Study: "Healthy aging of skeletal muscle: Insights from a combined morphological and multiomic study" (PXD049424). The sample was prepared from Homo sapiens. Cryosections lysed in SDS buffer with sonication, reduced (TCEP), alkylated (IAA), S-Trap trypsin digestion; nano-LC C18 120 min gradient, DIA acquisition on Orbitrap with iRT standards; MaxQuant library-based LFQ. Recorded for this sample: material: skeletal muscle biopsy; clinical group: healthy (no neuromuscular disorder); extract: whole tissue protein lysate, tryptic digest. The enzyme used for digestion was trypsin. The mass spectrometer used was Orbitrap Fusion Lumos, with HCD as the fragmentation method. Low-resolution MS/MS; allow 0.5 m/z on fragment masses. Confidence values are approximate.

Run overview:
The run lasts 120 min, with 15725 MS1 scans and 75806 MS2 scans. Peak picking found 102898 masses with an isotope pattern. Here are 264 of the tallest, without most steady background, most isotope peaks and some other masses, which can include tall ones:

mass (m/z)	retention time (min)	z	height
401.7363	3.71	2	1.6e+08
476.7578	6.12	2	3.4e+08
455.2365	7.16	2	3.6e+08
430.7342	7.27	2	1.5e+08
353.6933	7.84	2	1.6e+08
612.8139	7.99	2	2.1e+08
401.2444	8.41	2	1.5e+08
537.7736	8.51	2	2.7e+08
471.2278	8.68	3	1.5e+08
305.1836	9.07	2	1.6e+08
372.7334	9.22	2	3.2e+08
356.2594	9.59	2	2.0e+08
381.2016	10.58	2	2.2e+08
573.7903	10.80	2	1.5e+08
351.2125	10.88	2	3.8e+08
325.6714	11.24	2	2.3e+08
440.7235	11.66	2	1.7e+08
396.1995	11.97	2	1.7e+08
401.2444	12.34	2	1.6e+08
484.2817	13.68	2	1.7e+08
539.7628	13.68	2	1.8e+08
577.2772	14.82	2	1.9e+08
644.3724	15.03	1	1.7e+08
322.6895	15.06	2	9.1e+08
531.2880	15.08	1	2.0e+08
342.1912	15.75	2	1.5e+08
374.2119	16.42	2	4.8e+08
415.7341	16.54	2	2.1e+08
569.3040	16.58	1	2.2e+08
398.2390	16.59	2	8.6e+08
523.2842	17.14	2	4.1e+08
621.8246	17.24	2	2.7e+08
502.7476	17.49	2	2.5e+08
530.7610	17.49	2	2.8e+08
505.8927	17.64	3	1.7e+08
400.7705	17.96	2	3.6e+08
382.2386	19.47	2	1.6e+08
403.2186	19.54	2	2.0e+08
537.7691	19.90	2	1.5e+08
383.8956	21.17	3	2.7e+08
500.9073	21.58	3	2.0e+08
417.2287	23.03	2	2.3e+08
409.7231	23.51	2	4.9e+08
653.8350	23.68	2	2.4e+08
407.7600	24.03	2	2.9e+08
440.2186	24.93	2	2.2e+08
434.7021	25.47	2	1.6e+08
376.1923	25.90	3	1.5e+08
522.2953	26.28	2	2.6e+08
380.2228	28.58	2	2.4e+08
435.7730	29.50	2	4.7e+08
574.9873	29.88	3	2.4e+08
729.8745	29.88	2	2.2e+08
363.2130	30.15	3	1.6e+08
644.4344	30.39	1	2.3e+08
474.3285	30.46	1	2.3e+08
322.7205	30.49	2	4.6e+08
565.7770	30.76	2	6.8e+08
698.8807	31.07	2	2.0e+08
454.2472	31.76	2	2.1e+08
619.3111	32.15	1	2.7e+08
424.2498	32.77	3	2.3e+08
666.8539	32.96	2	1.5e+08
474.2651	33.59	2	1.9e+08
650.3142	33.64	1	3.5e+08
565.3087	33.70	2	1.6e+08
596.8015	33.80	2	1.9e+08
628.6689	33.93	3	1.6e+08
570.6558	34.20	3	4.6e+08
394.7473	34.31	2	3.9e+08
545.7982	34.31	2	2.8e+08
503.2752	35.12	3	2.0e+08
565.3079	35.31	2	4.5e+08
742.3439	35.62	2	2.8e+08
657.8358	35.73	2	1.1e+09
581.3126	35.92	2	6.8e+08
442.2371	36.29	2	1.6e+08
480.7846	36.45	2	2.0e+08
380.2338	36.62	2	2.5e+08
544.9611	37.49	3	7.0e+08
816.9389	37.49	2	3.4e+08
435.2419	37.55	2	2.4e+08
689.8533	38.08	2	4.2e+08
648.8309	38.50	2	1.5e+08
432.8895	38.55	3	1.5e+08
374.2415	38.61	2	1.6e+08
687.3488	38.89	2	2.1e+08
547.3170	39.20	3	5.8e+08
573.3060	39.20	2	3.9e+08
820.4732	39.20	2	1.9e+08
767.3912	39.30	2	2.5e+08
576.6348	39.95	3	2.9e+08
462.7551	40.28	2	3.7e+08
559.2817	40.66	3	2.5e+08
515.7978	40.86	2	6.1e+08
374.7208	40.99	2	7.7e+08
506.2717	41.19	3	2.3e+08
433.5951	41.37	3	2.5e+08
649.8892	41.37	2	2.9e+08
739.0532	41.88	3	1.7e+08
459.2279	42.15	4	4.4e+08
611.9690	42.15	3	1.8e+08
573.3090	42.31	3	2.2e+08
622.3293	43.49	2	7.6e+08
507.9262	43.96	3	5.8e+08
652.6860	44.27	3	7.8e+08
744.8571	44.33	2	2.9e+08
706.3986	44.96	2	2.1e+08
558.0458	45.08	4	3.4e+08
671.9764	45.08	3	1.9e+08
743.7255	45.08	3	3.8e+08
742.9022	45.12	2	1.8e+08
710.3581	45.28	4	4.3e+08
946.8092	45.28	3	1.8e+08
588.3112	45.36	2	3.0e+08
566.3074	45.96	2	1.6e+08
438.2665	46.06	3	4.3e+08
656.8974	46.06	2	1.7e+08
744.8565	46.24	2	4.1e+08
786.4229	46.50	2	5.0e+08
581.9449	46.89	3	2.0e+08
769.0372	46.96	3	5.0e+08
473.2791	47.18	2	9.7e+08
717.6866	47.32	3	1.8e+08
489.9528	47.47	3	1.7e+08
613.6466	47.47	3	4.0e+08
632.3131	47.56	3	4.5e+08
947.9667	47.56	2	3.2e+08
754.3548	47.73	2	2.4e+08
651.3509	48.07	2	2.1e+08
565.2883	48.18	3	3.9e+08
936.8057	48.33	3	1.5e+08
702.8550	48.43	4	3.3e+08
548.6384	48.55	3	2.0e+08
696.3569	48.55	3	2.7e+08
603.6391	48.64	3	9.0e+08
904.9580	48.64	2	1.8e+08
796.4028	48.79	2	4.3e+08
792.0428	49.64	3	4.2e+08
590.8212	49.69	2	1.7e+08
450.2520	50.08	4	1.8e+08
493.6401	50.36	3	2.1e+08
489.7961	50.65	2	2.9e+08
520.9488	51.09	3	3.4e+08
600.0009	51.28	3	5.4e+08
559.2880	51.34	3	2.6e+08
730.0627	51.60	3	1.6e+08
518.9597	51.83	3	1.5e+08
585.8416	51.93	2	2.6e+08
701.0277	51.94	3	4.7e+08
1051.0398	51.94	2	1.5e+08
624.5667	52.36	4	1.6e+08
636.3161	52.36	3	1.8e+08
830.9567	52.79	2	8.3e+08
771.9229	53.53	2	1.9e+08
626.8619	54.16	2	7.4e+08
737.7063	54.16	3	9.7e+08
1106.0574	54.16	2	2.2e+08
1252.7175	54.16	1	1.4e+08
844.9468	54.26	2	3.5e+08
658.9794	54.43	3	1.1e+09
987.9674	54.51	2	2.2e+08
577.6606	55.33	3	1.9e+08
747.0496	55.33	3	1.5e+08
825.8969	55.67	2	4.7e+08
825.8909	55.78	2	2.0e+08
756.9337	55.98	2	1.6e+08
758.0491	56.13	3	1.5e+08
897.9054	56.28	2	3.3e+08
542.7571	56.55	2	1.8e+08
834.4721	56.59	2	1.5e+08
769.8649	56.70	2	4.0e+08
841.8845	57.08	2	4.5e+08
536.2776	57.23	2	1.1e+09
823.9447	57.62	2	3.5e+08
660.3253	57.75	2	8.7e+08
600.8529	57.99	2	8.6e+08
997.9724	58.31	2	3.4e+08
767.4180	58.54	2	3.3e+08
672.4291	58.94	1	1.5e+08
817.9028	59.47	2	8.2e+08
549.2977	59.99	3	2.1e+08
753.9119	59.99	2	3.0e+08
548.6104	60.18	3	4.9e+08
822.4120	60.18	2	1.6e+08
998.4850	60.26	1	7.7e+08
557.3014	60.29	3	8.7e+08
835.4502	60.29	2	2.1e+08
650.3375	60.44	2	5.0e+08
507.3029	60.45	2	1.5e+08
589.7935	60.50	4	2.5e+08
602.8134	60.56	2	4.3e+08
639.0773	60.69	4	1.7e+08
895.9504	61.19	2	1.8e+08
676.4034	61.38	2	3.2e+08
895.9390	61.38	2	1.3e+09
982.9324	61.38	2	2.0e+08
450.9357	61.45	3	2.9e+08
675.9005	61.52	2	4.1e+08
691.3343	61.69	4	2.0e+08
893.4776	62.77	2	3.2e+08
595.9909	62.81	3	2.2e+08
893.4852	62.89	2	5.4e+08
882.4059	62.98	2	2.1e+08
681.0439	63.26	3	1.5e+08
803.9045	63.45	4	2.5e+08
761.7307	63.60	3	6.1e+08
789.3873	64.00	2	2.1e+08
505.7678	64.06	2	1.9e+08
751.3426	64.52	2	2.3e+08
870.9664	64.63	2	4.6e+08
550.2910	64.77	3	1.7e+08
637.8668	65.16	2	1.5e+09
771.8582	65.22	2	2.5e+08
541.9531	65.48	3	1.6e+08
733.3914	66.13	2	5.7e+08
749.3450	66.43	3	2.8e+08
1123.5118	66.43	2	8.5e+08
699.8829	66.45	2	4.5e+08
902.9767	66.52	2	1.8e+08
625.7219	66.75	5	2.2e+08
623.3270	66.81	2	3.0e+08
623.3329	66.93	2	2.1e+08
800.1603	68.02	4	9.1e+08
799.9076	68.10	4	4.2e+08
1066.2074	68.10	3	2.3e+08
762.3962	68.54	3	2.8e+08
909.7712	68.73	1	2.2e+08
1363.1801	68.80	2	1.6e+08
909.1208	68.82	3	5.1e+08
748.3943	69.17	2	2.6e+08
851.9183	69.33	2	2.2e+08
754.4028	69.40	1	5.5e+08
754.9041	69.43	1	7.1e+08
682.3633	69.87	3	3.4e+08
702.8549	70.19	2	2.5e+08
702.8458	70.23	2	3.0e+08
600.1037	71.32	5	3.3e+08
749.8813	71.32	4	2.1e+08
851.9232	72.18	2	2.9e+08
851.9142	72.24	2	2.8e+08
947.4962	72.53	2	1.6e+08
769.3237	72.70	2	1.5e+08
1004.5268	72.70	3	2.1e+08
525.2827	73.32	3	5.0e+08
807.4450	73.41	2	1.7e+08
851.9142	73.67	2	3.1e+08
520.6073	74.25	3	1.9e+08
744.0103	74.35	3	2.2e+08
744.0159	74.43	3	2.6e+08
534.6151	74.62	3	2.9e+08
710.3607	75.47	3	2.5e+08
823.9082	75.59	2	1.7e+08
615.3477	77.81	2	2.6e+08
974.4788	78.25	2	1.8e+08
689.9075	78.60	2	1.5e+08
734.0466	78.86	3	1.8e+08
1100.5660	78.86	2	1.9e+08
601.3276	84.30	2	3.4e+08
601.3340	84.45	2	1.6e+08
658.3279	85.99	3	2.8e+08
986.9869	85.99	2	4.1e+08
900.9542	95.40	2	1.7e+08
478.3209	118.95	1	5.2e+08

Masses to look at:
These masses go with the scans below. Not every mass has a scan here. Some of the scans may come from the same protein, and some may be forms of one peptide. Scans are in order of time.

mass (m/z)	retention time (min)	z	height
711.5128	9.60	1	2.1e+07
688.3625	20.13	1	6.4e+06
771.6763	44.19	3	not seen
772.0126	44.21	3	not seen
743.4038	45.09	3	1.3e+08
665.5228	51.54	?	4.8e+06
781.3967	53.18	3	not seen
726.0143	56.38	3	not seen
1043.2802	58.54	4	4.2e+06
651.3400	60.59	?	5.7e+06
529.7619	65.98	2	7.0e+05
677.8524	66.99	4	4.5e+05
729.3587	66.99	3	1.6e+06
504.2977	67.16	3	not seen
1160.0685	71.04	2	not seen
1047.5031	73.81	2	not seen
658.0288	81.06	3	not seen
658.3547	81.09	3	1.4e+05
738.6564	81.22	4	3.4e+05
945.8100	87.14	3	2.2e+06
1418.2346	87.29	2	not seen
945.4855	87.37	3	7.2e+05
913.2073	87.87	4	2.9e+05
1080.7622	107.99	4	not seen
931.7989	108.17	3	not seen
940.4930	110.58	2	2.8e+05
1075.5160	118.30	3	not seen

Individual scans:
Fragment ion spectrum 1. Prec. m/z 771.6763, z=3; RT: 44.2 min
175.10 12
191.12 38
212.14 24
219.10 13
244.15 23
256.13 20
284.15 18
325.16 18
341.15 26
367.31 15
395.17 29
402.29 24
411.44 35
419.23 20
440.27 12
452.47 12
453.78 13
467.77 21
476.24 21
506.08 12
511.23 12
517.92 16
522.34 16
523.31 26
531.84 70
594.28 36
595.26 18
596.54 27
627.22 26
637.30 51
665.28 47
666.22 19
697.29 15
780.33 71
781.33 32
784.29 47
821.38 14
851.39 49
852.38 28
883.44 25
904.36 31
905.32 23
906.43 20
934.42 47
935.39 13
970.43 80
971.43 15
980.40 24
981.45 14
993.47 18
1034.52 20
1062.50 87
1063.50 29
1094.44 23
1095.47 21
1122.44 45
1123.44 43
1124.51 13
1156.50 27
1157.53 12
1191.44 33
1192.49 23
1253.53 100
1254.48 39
Leading candidate: AFPEHFTYEPNEADAAQGYR (confident)
Marked peaks: y1 = 175.10 | a2 = 191.12 | b2 = 219.10 | y3 = 395.17 | y4 = 523.31 | y5 = 594.28 | y5+i = 595.26 | y11^2 = 596.54 | y6 = 665.28 | y6+i = 666.22 | y7 = 780.33 | y7+i = 781.33 | y8 = 851.39 | y8+i = 852.38 | y9 = 980.40 | y9+i = 981.45 | b8 = 993.47 | y10 = 1094.44 | b9 = 1122.44 | y11 = 1191.44 | y11+i = 1192.49

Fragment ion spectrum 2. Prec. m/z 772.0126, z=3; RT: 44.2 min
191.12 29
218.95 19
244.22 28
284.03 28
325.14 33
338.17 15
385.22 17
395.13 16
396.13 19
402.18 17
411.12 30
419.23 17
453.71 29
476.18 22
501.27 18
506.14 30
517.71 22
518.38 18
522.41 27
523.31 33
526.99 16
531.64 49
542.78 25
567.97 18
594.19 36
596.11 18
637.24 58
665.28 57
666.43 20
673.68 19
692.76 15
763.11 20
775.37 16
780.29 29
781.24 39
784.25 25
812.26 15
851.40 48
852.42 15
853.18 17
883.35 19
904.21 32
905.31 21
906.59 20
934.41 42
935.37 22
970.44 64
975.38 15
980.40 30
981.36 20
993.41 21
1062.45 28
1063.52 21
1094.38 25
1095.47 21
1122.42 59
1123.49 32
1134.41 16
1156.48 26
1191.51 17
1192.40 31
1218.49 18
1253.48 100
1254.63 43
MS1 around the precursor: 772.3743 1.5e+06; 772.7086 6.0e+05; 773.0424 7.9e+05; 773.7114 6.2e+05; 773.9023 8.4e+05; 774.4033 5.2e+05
Leading candidate: AFPEHFTYEPNEADAAQGYR picked at isotope +1 (fairly confident)
Marked peaks: a2 = 191.12 | b2 = 218.95 | y2 = 338.17 | y3 = 395.13 | y4-NH3 = 506.14 | y4 = 523.31 | y5 = 594.19 | y11^2 = 596.11 | y6 = 665.28 | y6+i = 666.43 | y7 = 780.29 | b7-H2O = 812.26 | y8 = 851.40 | y8+i = 852.42 | b8-H2O = 975.38 | y9 = 980.40 | y9+i = 981.36 | b8 = 993.41 | y10 = 1094.38 | y10+i = 1095.47 | b9 = 1122.42 | b9+i = 1123.49 | y11 = 1191.51

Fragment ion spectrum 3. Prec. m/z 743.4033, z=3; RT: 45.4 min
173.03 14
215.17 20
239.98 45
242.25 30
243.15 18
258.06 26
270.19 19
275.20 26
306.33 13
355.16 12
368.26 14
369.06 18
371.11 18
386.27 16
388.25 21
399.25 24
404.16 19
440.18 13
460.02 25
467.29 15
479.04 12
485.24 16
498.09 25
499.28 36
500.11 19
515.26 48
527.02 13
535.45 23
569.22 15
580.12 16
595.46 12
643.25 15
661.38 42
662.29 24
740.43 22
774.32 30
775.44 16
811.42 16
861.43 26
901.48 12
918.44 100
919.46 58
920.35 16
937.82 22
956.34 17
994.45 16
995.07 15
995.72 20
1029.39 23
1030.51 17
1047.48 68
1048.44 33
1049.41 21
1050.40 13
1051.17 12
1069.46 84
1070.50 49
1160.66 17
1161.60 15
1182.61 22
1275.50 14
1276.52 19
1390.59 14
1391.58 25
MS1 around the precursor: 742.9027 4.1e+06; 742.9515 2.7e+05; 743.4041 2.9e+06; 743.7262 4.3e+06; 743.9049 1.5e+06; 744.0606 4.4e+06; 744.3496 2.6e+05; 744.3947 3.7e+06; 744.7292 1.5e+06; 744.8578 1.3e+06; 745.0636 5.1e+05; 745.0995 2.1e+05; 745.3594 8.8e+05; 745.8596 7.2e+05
Leading candidate: no peptide assigned

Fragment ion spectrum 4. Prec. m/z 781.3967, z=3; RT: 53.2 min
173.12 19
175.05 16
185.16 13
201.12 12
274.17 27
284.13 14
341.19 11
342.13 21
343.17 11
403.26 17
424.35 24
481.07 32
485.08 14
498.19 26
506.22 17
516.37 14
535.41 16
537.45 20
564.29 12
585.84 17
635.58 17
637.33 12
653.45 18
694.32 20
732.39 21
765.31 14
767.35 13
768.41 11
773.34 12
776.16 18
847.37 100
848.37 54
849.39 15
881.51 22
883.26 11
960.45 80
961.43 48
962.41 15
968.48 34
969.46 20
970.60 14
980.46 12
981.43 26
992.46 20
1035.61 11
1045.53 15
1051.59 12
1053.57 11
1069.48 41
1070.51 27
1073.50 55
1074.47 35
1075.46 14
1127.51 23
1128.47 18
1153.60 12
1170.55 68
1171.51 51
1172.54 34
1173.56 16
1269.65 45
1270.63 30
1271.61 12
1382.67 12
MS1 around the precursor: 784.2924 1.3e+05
Leading candidate: RDFSPEDIIVTTSNNHIEVR (confident)
Marked peaks: y1 = 175.05 | y2 = 274.17 | y3 = 403.26 | b7^2 = 424.35 | b8^2 = 481.07 | b4 = 506.22 | y4 = 516.37 | y9^2 = 535.41 | b9^2 = 537.45 | y10^2 = 585.84 | y11^2 = 635.58 | b11^2 = 637.33 | y5 = 653.45 | b6 = 732.39 | y6 = 767.35 | b7 = 847.37 | b7+i = 848.37 | y7 = 881.51 | b8 = 960.45 | b8+i = 961.43 | y8 = 968.48 | y8+i = 969.46 | a9 = 1045.53 | y9-H2O = 1051.59 | y9 = 1069.48 | y9+i = 1070.51 | b9 = 1073.50 | b9+i = 1074.47 | y10-NH3 = 1153.60 | y10 = 1170.55 | y10+i = 1171.51 | y11 = 1269.65 | y11+i = 1270.63 | y12 = 1382.67

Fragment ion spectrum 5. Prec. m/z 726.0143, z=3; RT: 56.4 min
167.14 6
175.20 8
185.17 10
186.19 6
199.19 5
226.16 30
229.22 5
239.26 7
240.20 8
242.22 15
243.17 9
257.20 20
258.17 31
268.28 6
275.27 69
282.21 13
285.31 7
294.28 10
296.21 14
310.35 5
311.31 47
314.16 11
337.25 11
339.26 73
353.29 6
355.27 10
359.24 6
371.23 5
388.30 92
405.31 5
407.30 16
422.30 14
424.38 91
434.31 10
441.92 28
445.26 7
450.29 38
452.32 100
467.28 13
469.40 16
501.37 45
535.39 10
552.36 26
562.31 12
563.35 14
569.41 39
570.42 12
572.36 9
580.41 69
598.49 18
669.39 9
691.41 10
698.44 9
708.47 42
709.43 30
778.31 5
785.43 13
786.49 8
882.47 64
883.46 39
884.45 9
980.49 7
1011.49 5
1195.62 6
Leading candidate: AMNQYGLSDPSEPSEPIALR picked at isotope +1 (tentative); else AMN[Deamidated]QYGLSDPSEPSEPIALR (doubtful); else AMNQ[Deamidated]YGLSDPSEPSEPIALR (doubtful)
Marked peaks, taking the likeliest candidate: y1 = 175.20 | b2-H2O = 185.17 | y5^2 = 285.31 | y3 = 359.24 | y8^2 = 441.92 | b4 = 445.26 | y5-NH3 = 552.36 | y5 = 569.41 | y5+i = 570.42 | y11^2 = 598.49 | y6 = 698.44 | b7 = 778.31 | y7 = 785.43 | y7+i = 786.49 | y8 = 882.47 | y8+i = 883.46 | b9 = 980.49 | y9 = 1011.49 | y11 = 1195.62

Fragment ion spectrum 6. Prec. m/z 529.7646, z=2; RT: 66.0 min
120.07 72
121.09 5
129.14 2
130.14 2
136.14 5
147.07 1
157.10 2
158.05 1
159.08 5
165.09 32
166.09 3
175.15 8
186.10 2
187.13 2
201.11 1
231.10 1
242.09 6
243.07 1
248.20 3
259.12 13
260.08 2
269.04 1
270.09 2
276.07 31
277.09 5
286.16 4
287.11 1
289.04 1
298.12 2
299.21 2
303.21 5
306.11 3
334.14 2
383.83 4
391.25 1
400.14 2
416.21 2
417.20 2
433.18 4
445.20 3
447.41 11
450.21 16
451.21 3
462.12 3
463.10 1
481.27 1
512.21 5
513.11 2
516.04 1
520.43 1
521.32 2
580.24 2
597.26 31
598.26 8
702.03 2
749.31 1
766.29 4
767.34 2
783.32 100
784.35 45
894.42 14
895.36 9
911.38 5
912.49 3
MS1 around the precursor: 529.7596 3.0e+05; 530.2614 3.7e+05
Leading candidate: FQWFFQR (confident)
Marked peaks: y1-H2O = 157.10 | imm W = 159.08 | y1 = 175.15 | a2 = 248.20 | b2-NH3 = 259.12 | b2 = 276.07 | y2-NH3 = 286.16 | y2 = 303.21 | y3-NH3 = 433.18 | b3-NH3 = 445.20 | y3 = 450.21 | y3+i = 451.21 | b3 = 462.12 | b3+i = 463.10 | y4-NH3 = 580.24 | y4 = 597.26 | y4+i = 598.26 | y5-NH3 = 766.29 | y5-NH3+i = 767.34 | y5 = 783.32 | y5+i = 784.35 | y6-NH3 = 894.42 | y6-NH3+i = 895.36 | y6 = 911.38 | y6+i = 912.49

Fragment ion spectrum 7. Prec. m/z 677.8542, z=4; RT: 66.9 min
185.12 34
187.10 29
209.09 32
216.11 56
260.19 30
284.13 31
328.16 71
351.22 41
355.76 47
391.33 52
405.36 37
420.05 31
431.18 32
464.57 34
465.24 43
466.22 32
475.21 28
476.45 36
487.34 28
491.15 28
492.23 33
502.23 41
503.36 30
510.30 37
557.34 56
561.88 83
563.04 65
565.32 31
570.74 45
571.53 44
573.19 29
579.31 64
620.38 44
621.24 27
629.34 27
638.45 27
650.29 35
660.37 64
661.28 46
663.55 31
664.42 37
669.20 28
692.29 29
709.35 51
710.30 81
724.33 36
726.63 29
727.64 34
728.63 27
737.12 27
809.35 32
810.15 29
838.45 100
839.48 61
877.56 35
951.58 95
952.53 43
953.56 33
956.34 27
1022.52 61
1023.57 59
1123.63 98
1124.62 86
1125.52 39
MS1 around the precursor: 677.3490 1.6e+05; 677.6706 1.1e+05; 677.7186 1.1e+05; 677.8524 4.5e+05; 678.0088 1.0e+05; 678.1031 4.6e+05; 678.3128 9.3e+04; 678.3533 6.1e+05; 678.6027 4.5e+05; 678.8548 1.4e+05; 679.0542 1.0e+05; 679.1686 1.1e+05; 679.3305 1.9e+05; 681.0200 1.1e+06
Leading candidate: AAAHC[Trioxidation]AHVFTTVSQITAIEAQHLLK (fairly confident)
Marked peaks: y3^2 = 187.10 | y2 = 260.19 | b4 = 351.22 | b8^2 = 405.36 | b5 = 502.23 | y4 = 510.30 | b6 = 573.19 | y5-H2O or b12-H2O^2 = 620.38 | b12^2 = 629.34 | y5 = 638.45 | b7-H2O = 692.29 | y6 = 709.35 | b7 = 710.30 | y13^2 = 726.63 | b14^2 = 737.12 | b8 = 809.35 | y7 = 838.45 | y7+i = 839.48 | y8 = 951.58 | y8+i = 952.53 | b9 = 956.34 | y9 = 1022.52 | y10 = 1123.63 | y10+i = 1124.62

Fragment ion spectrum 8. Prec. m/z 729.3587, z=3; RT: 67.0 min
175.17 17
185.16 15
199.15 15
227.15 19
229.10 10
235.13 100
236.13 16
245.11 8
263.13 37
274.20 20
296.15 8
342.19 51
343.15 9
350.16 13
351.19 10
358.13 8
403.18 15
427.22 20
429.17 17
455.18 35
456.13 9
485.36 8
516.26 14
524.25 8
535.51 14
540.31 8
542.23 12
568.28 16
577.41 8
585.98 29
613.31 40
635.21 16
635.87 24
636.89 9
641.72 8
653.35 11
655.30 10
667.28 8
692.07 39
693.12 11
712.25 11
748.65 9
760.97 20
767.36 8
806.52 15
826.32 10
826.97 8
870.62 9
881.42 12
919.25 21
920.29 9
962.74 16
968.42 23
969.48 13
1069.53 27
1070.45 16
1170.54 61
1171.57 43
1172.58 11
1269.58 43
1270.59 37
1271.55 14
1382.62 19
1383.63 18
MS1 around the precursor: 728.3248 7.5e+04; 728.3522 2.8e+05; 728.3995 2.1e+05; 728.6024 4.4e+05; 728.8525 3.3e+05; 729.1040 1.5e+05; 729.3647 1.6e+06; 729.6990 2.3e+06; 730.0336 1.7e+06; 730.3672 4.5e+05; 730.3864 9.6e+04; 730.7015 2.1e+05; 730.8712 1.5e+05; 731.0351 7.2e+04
Compared with scan 4, the neutral mass is about 156.11 Da lighter. Shared peaks include scan 4's y7, y8, y9, y9^2, y10, y10^2, y11 and y12. Moved by the same mass: scan 4's b4 to 350.16 (b3 here).
Leading candidate: DFSPEDIIVTTSNNHIEVR (fairly confident)
Marked peaks: y1 = 175.17 | a2 = 235.13 | b2-H2O = 245.11 | b2 = 263.13 | y2 = 274.20 | b3 = 350.16 | y3 = 403.18 | b4-H2O = 429.17 | y4 = 516.26 | y9^2 = 535.51 | y10^2 = 585.98 | y16^3 = 613.31 | y5 = 653.35 | y12^2 = 692.07 | y13^2 = 748.65 | y6 = 767.36 | b15-H2O^2 = 826.97 | y15^2 = 870.62 | y7 = 881.42 | y16^2 = 919.25 | y17^2 = 962.74 | y8 = 968.42 | y8+i = 969.48 | y9 = 1069.53 | y9+i = 1070.45 | y10 = 1170.54 | y10+i = 1171.57 | y11 = 1269.58 | y11+i = 1270.59 | y12 = 1382.62 | y12+i = 1383.63

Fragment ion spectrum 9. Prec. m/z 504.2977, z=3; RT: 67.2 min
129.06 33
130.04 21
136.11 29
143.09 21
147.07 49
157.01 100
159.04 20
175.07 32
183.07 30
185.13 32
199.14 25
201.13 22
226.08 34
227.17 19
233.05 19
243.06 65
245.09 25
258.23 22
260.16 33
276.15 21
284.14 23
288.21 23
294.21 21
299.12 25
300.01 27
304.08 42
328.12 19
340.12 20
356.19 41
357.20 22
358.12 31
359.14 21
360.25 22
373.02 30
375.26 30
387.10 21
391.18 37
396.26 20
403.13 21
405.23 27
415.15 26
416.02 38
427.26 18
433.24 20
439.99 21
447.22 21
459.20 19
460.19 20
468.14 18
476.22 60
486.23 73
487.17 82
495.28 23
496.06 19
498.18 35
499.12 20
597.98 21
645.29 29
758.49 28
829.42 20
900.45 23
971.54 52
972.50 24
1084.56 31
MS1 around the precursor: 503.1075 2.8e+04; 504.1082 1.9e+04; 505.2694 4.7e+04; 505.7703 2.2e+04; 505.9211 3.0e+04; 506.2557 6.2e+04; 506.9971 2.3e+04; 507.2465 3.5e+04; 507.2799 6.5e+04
Leading candidate: AINQIAAALFTIHK (confident)
Marked peaks: y1-H2O = 129.06 | y1 = 147.07 | a2 = 157.01 | b2 = 185.13 | y3^2 = 199.14 | y2 = 284.14 | b3 = 299.12 | y7^2 = 415.15 | b4 = 427.26 | y9^2 = 486.23 | y4 = 498.18 | y11-H2O^2 = 597.98 | y5 = 645.29 | y6 = 758.49 | y7 = 829.42 | y8 = 900.45 | y9 = 971.54 | y9+i = 972.50 | y10 = 1084.56

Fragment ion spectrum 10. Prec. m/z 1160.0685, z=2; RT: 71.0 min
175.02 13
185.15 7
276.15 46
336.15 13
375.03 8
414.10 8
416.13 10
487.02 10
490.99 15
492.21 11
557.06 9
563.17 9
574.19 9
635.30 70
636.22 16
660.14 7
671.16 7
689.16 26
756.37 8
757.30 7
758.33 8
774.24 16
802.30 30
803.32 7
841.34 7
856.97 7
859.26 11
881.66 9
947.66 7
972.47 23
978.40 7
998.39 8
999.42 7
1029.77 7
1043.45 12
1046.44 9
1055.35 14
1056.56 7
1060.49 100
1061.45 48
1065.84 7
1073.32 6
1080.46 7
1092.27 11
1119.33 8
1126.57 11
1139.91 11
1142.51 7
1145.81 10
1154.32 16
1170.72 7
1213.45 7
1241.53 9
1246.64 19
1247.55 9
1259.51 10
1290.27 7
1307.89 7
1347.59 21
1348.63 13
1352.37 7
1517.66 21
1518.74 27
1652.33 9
Leading candidate: VVHC[Trioxidation]SDLGLTSVPTNIPFDTR (fairly confident)
Marked peaks: y1 = 175.02 | y2 = 276.15 | b3 = 336.15 | b4 = 487.02 | b5 = 574.19 | y5 = 635.30 | y5+i = 636.22 | b6-H2O = 671.16 | b6 = 689.16 | a7 = 774.24 | b7 = 802.30 | b7+i = 803.32 | b8-H2O = 841.34 | b8 = 859.26 | b9 = 972.47 | y9-NH3 = 1043.45 | b10-H2O = 1055.35 | y9 = 1060.49 | y9+i = 1061.45 | b10 = 1073.32 | b12-H2O = 1241.53 | y11 = 1246.64 | y11+i = 1247.55 | b12 = 1259.51 | y12 = 1347.59 | y12+i = 1348.63 | y14 = 1517.66

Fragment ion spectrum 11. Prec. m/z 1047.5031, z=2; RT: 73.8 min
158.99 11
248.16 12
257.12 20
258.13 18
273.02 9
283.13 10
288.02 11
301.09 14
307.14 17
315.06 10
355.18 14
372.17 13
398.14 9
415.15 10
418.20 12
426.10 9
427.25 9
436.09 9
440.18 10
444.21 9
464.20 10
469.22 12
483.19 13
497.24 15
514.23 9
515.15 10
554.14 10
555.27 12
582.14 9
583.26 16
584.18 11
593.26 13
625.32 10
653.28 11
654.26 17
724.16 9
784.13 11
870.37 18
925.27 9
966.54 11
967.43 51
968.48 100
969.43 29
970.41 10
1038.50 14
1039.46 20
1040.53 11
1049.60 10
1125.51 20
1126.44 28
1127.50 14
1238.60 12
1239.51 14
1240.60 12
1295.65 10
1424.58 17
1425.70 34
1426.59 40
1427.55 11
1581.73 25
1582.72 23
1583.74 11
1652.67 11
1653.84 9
Leading candidate: AANWAGVGELSAPSSLFEC[Carbamidomethyl]K (confident)
Marked peaks: imm W = 158.99 | b3 = 257.12 | y2 = 307.14 | a4 = 415.15 | y3-H2O = 418.20 | b4-NH3 = 426.10 | y3 = 436.09 | b5-NH3 = 497.24 | b5 = 514.23 | b6-NH3 = 554.14 | y4 = 583.26 | b7-NH3 = 653.28 | y7 = 870.37 | y8 = 967.43 | b11-NH3 = 1039.46 | b11-NH3+i = 1040.53 | y10 = 1125.51 | y11 = 1238.60 | y13 = 1424.58

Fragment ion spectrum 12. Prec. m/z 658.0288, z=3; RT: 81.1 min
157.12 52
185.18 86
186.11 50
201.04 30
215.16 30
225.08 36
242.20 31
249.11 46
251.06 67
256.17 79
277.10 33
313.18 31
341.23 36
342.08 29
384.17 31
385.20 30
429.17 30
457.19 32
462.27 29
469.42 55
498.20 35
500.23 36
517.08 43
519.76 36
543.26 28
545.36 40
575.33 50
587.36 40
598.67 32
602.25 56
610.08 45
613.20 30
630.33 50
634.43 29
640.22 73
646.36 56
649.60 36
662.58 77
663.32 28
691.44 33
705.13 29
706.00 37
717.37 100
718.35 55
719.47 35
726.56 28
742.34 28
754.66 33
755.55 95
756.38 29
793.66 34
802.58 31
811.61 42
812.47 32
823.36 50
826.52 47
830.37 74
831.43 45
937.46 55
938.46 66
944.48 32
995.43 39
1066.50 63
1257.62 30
Leading candidate: IAALQAFADQLIAAGHYAK (fairly confident)
Marked peaks: a2 = 157.12 | b2 = 185.18 | y2-NH3 = 201.04 | b3 = 256.17 | y4-H2O = 500.23 | y5 = 575.33 | y6 = 646.36 | y7 = 717.37 | y7+i = 718.35 | y15^2 = 802.58 | y8 = 830.37 | y8+i = 831.43 | y12 = 1257.62

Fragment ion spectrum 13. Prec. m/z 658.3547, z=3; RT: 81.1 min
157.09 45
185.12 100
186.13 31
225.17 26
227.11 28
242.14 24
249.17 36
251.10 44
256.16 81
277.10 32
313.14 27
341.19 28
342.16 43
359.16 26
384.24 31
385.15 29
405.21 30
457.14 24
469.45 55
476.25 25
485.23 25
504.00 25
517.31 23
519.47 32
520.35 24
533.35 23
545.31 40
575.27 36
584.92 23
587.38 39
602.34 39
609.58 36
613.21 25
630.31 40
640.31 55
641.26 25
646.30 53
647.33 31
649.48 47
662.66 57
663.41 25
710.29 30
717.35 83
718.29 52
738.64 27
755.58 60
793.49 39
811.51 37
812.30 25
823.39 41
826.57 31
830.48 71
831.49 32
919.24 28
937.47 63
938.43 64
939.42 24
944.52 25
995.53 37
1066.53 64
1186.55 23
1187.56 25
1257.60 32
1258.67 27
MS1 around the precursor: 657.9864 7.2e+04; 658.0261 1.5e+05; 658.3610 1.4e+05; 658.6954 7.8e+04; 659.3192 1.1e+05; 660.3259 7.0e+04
Relative to scan 12, this peptide measures about 0.98 Da heavier. Shared peaks include scan 12's b2, b3, y5, y6, y7 and y8.
Leading candidate: IAALQAFADQ[Deamidated]LIAAGHYAK (tentative); else IAALQ[Deamidated]AFADQLIAAGHYAK (doubtful)
Marked peaks, taking the likeliest candidate: a2 = 157.09 | b2 = 185.12 | b3 = 256.16 | y7^2 = 359.16 | y13^3 = 469.45 | y5 = 575.27 | y12^2 = 630.31 | y6 = 646.30 | y7 = 717.35 | y8 = 830.48 | y8+i = 831.49 | y11 = 1187.56

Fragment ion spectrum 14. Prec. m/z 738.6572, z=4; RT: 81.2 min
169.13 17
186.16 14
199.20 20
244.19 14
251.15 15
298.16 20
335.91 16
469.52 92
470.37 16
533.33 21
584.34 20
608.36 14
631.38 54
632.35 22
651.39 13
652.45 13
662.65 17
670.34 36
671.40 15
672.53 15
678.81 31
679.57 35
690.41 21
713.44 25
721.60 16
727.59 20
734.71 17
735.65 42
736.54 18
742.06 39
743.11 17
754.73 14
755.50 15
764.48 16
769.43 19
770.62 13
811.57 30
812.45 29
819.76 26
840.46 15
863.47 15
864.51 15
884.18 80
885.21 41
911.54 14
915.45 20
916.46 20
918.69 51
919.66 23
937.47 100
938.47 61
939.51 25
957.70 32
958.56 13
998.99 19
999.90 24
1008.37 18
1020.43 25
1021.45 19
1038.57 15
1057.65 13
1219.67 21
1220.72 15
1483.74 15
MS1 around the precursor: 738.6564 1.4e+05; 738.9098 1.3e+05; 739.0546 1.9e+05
Leading candidate: unidentified

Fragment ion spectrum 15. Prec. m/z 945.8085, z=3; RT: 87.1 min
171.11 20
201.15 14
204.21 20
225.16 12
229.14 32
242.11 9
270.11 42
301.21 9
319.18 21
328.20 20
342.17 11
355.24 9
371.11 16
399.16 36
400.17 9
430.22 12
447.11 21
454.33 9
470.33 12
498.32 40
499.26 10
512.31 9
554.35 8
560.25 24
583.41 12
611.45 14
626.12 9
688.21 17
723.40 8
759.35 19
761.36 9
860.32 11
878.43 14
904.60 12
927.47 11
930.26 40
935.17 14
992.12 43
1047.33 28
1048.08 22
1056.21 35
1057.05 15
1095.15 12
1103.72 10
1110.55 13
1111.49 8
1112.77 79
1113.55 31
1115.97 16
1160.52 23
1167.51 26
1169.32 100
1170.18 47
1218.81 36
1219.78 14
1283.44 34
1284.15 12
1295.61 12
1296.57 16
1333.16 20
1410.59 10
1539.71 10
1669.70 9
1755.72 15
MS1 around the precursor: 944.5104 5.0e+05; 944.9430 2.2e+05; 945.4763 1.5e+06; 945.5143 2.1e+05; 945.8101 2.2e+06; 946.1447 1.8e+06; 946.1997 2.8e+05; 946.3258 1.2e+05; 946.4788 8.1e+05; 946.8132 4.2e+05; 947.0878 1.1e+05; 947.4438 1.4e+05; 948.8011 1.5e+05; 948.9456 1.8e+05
Leading candidate: GLVEVIIQ[Deamidated]NLSEEDKGSYTAQLQDGK (tentative); else GLVEVIIQN[Deamidated]LSEEDKGSYTAQLQDGK (doubtful); else GLVEVIIQNLSEEDKGSYTAQLQDGK picked at isotope +1 (doubtful)
Marked peaks, taking the likeliest candidate: b2 = 171.11 | y2 = 204.21 | a3 = 242.11 | b3 = 270.11 | y3 = 319.18 | b4 = 399.16 | b4+i = 400.17 | y4 = 447.11 | b5 = 498.32 | b5+i = 499.26 | y9^2 = 512.31 | y5 = 560.25 | b6 = 611.45 | y6 = 688.21 | y7 = 759.35 | y14-H2O^2 = 761.36 | y8 = 860.32 | y16^2 = 878.43 | y17^2 = 935.17 | y18^2 = 992.12 | y19^2 = 1056.21 | y10 = 1110.55 | y10+i = 1111.49 | y20^2 = 1112.77 | y21-H2O^2 = 1160.52 | y11 = 1167.51 | y21^2 = 1169.32 | y22^2 = 1218.81 | y23^2 = 1283.44 | y12 = 1295.61 | b12 = 1296.57 | y24^2 = 1333.16 | y13 = 1410.59 | y14 = 1539.71 | y16 = 1755.72

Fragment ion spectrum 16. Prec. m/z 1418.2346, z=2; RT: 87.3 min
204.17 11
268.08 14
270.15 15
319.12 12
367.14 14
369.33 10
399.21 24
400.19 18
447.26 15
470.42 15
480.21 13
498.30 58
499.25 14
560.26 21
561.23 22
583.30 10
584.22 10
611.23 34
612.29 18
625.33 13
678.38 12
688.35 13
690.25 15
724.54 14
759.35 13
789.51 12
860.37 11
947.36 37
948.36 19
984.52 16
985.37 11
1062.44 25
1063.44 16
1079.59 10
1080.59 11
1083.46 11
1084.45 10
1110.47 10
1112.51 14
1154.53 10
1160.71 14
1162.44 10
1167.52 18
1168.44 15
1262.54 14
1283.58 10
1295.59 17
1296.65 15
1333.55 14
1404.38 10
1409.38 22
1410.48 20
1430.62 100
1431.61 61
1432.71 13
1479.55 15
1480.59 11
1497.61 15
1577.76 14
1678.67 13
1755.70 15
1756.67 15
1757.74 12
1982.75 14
Leading candidate: GLVEVIIQNLSEEDKGSYTAQLQDGK picked at isotope +1 (fairly confident)
Marked peaks: y2 = 204.17 | b3 = 270.15 | y3 = 319.12 | b4 = 399.21 | y4 = 447.26 | b5-H2O = 480.21 | b5 = 498.30 | b5+i = 499.25 | y5 = 560.26 | a6 = 583.30 | b6 = 611.23 | b6+i = 612.29 | y6 = 688.35 | b7 = 724.54 | y7 = 759.35 | y8 = 860.37 | b10-NH3 = 1062.44 | b10-NH3+i = 1063.44 | b10 = 1079.59 | y10 = 1110.47 | y20^2 = 1112.51 | y11 = 1167.52 | y11+i = 1168.44 | y23^2 = 1283.58 | y12 or b12 = 1295.59 | y16 = 1755.70 | y16+i = 1756.67 | y18 = 1982.75

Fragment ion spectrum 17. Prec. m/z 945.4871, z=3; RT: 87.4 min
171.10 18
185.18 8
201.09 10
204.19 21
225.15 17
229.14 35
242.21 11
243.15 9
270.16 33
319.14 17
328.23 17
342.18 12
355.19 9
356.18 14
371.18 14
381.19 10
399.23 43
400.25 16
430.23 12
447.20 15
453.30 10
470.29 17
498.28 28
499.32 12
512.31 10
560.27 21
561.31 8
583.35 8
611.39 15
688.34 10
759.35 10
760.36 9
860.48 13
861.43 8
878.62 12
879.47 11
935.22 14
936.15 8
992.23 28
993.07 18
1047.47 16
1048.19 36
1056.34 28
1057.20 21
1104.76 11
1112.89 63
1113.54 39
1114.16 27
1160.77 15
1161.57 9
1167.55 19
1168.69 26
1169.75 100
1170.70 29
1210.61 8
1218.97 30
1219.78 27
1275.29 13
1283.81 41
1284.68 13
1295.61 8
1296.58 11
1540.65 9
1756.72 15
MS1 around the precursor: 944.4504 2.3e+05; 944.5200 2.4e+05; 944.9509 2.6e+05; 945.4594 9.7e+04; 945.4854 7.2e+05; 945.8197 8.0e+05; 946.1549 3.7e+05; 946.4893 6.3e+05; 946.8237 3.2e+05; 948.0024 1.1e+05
Leading candidate: GLVEVIIQNLSEEDKGSYTAQLQDGK (confident)
Marked peaks: b2 = 171.10 | y2 = 204.19 | a3 = 242.21 | b3 = 270.16 | y3 = 319.14 | a4 = 371.18 | b4-H2O = 381.19 | b4 = 399.23 | b4+i = 400.25 | y4-NH3 = 430.23 | y4 = 447.20 | a5 = 470.29 | b5 = 498.28 | b5+i = 499.32 | y9^2 = 512.31 | y5 = 560.27 | y5+i = 561.31 | a6 = 583.35 | b6 = 611.39 | y6 = 688.34 | y7 = 759.35 | y8 = 860.48 | y8+i = 861.43 | y16^2 = 878.62 | y17^2 = 935.22 | y18^2 = 992.23 | y19-NH3^2 or y19-H2O^2 = 1047.47 | y19^2 = 1056.34 | y20^2 = 1112.89 | y11 = 1167.55 | y22^2 = 1218.97 | y12 = 1295.61

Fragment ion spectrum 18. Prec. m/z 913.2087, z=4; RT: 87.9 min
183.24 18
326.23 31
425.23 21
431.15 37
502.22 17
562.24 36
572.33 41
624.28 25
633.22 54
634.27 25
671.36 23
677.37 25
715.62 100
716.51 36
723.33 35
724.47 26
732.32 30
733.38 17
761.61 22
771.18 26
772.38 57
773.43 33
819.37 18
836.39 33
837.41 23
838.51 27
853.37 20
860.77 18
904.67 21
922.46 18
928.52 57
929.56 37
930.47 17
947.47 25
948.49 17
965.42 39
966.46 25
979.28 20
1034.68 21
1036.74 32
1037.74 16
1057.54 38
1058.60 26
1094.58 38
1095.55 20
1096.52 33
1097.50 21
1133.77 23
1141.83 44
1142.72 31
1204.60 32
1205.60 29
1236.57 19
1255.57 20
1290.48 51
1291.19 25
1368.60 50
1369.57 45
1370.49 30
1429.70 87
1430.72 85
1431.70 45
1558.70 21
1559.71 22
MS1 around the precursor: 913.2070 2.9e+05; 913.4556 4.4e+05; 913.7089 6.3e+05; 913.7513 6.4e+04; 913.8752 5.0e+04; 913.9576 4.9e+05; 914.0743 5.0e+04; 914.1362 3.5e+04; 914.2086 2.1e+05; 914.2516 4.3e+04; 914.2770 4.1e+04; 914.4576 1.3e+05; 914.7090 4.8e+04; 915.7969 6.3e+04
Leading candidate: GMNALHVLEMSANPLDNNGIEPGAFEGVTVFHIR (fairly confident)
Marked peaks: y3 = 425.23 | y4 = 572.33 | b6 = 624.28 | y5 = 671.36 | y13^2 = 715.62 | b7 = 723.33 | y21^3 = 761.61 | y6 = 772.38 | y6+i = 773.43 | b8-NH3 = 819.37 | b8 = 836.39 | b8+i = 837.41 | b17^2 = 904.67 | y17^2 = 922.46 | y8 = 928.52 | y8+i = 929.56 | b9-H2O = 947.47 | b9-H2O+i = 948.49 | b9 = 965.42 | b9+i = 966.46 | y18^2 = 979.28 | y19^2 = 1036.74 | y9 = 1057.54 | y9+i = 1058.60 | b10 = 1096.52 | b10+i = 1097.50 | y21^2 = 1141.83 | y10 = 1204.60 | y10+i = 1205.60 | b12-H2O = 1236.57 | b13 = 1368.60 | b13+i = 1369.57 | y13 = 1429.70 | y13+i = 1430.72 | y14 = 1558.70 | y14+i = 1559.71

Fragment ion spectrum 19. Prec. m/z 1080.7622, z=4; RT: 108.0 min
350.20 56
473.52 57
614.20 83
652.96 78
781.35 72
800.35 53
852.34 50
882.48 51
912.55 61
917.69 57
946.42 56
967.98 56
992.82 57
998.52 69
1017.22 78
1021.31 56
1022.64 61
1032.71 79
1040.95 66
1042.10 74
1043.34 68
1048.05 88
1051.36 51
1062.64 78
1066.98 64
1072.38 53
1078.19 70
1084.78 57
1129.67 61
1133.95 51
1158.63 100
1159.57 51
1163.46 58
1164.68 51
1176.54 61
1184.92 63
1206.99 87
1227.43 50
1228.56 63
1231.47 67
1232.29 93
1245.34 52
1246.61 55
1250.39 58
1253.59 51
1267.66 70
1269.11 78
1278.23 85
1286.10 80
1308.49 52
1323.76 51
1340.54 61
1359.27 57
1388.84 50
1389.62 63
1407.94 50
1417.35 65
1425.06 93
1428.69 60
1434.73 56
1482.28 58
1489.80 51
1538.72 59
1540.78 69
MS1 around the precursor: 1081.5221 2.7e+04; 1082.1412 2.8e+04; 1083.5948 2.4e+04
Leading candidate: HLLSSDQMMDSILADEAFFSVNSSSESLNHLLYDEFVK picked at isotope +1 (leaning); else HLLSSDQMMDSILADEAFFSVNSSSESLN[Deamidated]HLLYDEFVK (doubtful)
Marked peaks, taking the likeliest candidate: b7 = 781.35 | y6 = 800.35 | y19^2 = 1084.78 | y9 = 1163.46 | y21^2 = 1231.47 | b11 = 1245.34 | y24^2 = 1389.62 | y25^2 = 1425.06

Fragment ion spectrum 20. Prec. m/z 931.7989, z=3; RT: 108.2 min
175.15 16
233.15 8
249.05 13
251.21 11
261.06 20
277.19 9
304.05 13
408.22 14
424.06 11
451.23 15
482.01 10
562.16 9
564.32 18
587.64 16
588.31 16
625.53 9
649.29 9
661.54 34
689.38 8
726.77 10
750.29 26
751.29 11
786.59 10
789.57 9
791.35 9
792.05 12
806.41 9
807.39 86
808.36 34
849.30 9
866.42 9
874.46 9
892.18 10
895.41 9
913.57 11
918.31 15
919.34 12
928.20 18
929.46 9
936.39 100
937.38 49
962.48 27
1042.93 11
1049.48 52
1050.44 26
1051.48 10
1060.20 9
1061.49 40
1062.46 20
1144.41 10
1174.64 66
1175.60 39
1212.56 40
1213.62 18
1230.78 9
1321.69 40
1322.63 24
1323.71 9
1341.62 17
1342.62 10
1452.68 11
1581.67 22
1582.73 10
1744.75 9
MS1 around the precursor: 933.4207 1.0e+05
Leading candidate: AAIETPHEIVLFMEYIEGGELFER (confident)
Marked peaks: y1 = 175.15 | y2 = 304.05 | y3 = 451.23 | b9^2 = 482.01 | y4 = 564.32 | b11^2 = 588.31 | b12^2 = 661.54 | b13^2 = 726.77 | y6 = 750.29 | y6+i = 751.29 | b14^2 = 791.35 | y7 = 807.39 | y7+i = 808.36 | b8 = 849.30 | y8-H2O = 918.31 | b16^2 = 929.46 | y8 = 936.39 | y8+i = 937.38 | b9 = 962.48 | y9 = 1049.48 | y9+i = 1050.44 | b10 = 1061.49 | b10+i = 1062.46 | b11 = 1174.64 | b11+i = 1175.60 | y10 = 1212.56 | y10+i = 1213.62 | b12 = 1321.69 | b12+i = 1322.63 | y11 = 1341.62 | y11+i = 1342.62 | b13 = 1452.68 | b14 = 1581.67 | b14+i = 1582.73 | b15 = 1744.75

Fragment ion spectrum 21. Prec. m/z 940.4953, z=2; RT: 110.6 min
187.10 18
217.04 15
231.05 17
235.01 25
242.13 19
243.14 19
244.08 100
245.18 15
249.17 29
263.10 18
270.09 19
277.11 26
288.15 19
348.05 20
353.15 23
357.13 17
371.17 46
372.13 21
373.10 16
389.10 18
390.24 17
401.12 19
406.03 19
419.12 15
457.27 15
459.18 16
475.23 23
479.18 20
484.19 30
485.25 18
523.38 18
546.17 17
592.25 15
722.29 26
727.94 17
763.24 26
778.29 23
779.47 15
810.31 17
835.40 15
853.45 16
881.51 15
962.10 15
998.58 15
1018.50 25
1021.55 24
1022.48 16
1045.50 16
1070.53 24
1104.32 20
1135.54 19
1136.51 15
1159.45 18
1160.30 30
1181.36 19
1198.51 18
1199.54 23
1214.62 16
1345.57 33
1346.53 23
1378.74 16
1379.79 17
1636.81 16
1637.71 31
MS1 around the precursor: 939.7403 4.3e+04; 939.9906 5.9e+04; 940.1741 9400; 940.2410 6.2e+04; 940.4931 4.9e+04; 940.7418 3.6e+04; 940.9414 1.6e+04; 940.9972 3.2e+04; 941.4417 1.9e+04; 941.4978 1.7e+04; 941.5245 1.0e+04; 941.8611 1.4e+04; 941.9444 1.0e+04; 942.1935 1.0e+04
Leading candidate: [Formyl]-TGTTLDEIWLHILDPK (fairly confident)
Marked peaks: b2 = 187.10 | y2 = 244.08 | b3-H2O = 270.09 | b3 = 288.15 | b4-H2O = 371.17 | b4 = 389.10 | b5-H2O = 484.19 | y6 = 722.29 | y7 = 835.40 | y8 = 1021.55 | y8+i = 1022.48 | b9 = 1045.50 | y11 = 1378.74 | y11+i = 1379.79 | b14 = 1636.81

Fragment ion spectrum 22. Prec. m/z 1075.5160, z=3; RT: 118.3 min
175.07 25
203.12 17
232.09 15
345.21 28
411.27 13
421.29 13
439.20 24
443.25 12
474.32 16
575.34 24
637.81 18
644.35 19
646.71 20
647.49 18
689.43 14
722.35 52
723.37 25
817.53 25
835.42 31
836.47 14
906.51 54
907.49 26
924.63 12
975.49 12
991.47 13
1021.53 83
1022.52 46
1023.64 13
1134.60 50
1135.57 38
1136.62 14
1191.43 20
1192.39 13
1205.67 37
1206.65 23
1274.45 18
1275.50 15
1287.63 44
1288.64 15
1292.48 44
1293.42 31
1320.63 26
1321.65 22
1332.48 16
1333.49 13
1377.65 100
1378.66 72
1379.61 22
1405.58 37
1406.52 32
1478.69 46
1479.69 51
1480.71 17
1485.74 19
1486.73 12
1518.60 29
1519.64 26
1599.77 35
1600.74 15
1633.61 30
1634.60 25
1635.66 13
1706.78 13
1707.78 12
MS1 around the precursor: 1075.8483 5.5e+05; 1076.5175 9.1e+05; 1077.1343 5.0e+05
Leading candidate: AMVSDDRGEDDTILDLTGDALDAIFTELGR (confident)
Marked peaks: y1 = 175.07 | b2 = 203.12 | y2 = 232.09 | y3 = 345.21 | y4 = 474.32 | y5 = 575.34 | b12^2 = 646.71 | y13^2 = 689.43 | y6 = 722.35 | y6+i = 723.37 | b15^2 = 817.53 | y7 = 835.42 | y7+i = 836.47 | y8 = 906.51 | y8+i = 907.49 | b17^2 = 924.63 | y27^3 = 975.49 | y9 = 1021.53 | y9+i = 1022.52 | y10 = 1134.60 | y10+i = 1135.57 | b11 = 1191.43 | b11+i = 1192.39 | y11 = 1205.67 | y11+i = 1206.65 | b12-H2O = 1274.45 | b12 = 1292.48 | b12+i = 1293.42 | y12 = 1320.63 | y12+i = 1321.65 | y13 = 1377.65 | y13+i = 1378.66 | b13 = 1405.58 | b13+i = 1406.52 | y14 = 1478.69 | y14+i = 1479.69 | b14 = 1518.60 | b14+i = 1519.64 | b15 = 1633.61 | b15+i = 1634.60 | y16 = 1706.78 | y16+i = 1707.78

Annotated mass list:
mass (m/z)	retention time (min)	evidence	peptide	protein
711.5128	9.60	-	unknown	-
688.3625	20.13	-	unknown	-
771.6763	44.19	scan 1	AFPEHFTYEPNEADAAQGYR	GYS1
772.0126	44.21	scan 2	AFPEHFTYEPNEADAAQGYR picked at isotope +1	GYS1
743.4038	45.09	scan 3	unknown	-
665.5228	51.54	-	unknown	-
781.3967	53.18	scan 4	RDFSPEDIIVTTSNNHIEVR	HSPB7
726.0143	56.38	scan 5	AMNQYGLSDPSEPSEPIALR picked at isotope +1 (only a guess)	MYOM3, if the peptide is right
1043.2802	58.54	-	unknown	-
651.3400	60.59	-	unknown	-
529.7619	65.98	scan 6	FQWFFQR	MYOM3
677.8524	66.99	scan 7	AAAHC[Trioxidation]AHVFTTVSQITAIEAQHLLK	GYS1
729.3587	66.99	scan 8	DFSPEDIIVTTSNNHIEVR	HSPB7
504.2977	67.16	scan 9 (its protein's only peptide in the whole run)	AINQIAAALFTIHK	NCKAP1 (rests on one peptide)
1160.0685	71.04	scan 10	VVHC[Trioxidation]SDLGLTSVPTNIPFDTR	ASPN
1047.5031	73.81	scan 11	AANWAGVGELSAPSSLFEC[Carbamidomethyl]K	MYOM3
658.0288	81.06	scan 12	IAALQAFADQLIAAGHYAK	SPTAN1
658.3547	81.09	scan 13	IAALQAFADQ[Deamidated]LIAAGHYAK (uncertain)	SPTAN1, if the peptide is right
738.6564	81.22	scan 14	unknown	-
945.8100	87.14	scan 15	GLVEVIIQ[Deamidated]NLSEEDKGSYTAQLQDGK (modification uncertain)	MYOM3
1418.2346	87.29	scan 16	GLVEVIIQNLSEEDKGSYTAQLQDGK picked at isotope +1	MYOM3
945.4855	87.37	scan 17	GLVEVIIQNLSEEDKGSYTAQLQDGK	MYOM3
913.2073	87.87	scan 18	GMNALHVLEMSANPLDNNGIEPGAFEGVTVFHIR	ASPN
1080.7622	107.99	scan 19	HLLSSDQMMDSILADEAFFSVNSSSESLNHLLYDEFVK picked at isotope +1 (uncertain)	PRKDC, if the peptide is right
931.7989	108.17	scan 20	AAIETPHEIVLFMEYIEGGELFER	MYLK2
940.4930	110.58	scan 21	[Formyl]-TGTTLDEIWLHILDPK	MYOM3
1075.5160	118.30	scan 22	AMVSDDRGEDDTILDLTGDALDAIFTELGR	MYOM3

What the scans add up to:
- Scans 1, 2 and 7: 2 peptides of Glycogen [starch] synthase, muscle (GYS1, P13807). These scans cover residues 247-271 and 616-635 of its 737 residues.
- Scans 4 and 8: 2 peptides of Heat shock protein beta-7 (HSPB7, Q9UBY9). These scans cover residues 89-108 of its 170 residues.
- Scans 6, 11, 15, 16, 17, 21 and 22: 5 peptides of Myomesin-3 (MYOM3, Q5VTT5). These scans cover residues 776-795, 1061-1086, 1151-1157, 1189-1218 and 1269-1284 of its 1437 residues. Scan 5 may belong here too.
- Scans 10 and 18: 2 peptides of Asporin (ASPN, Q9BXN1). These scans cover residues 85-105 and 193-226 of its 380 residues.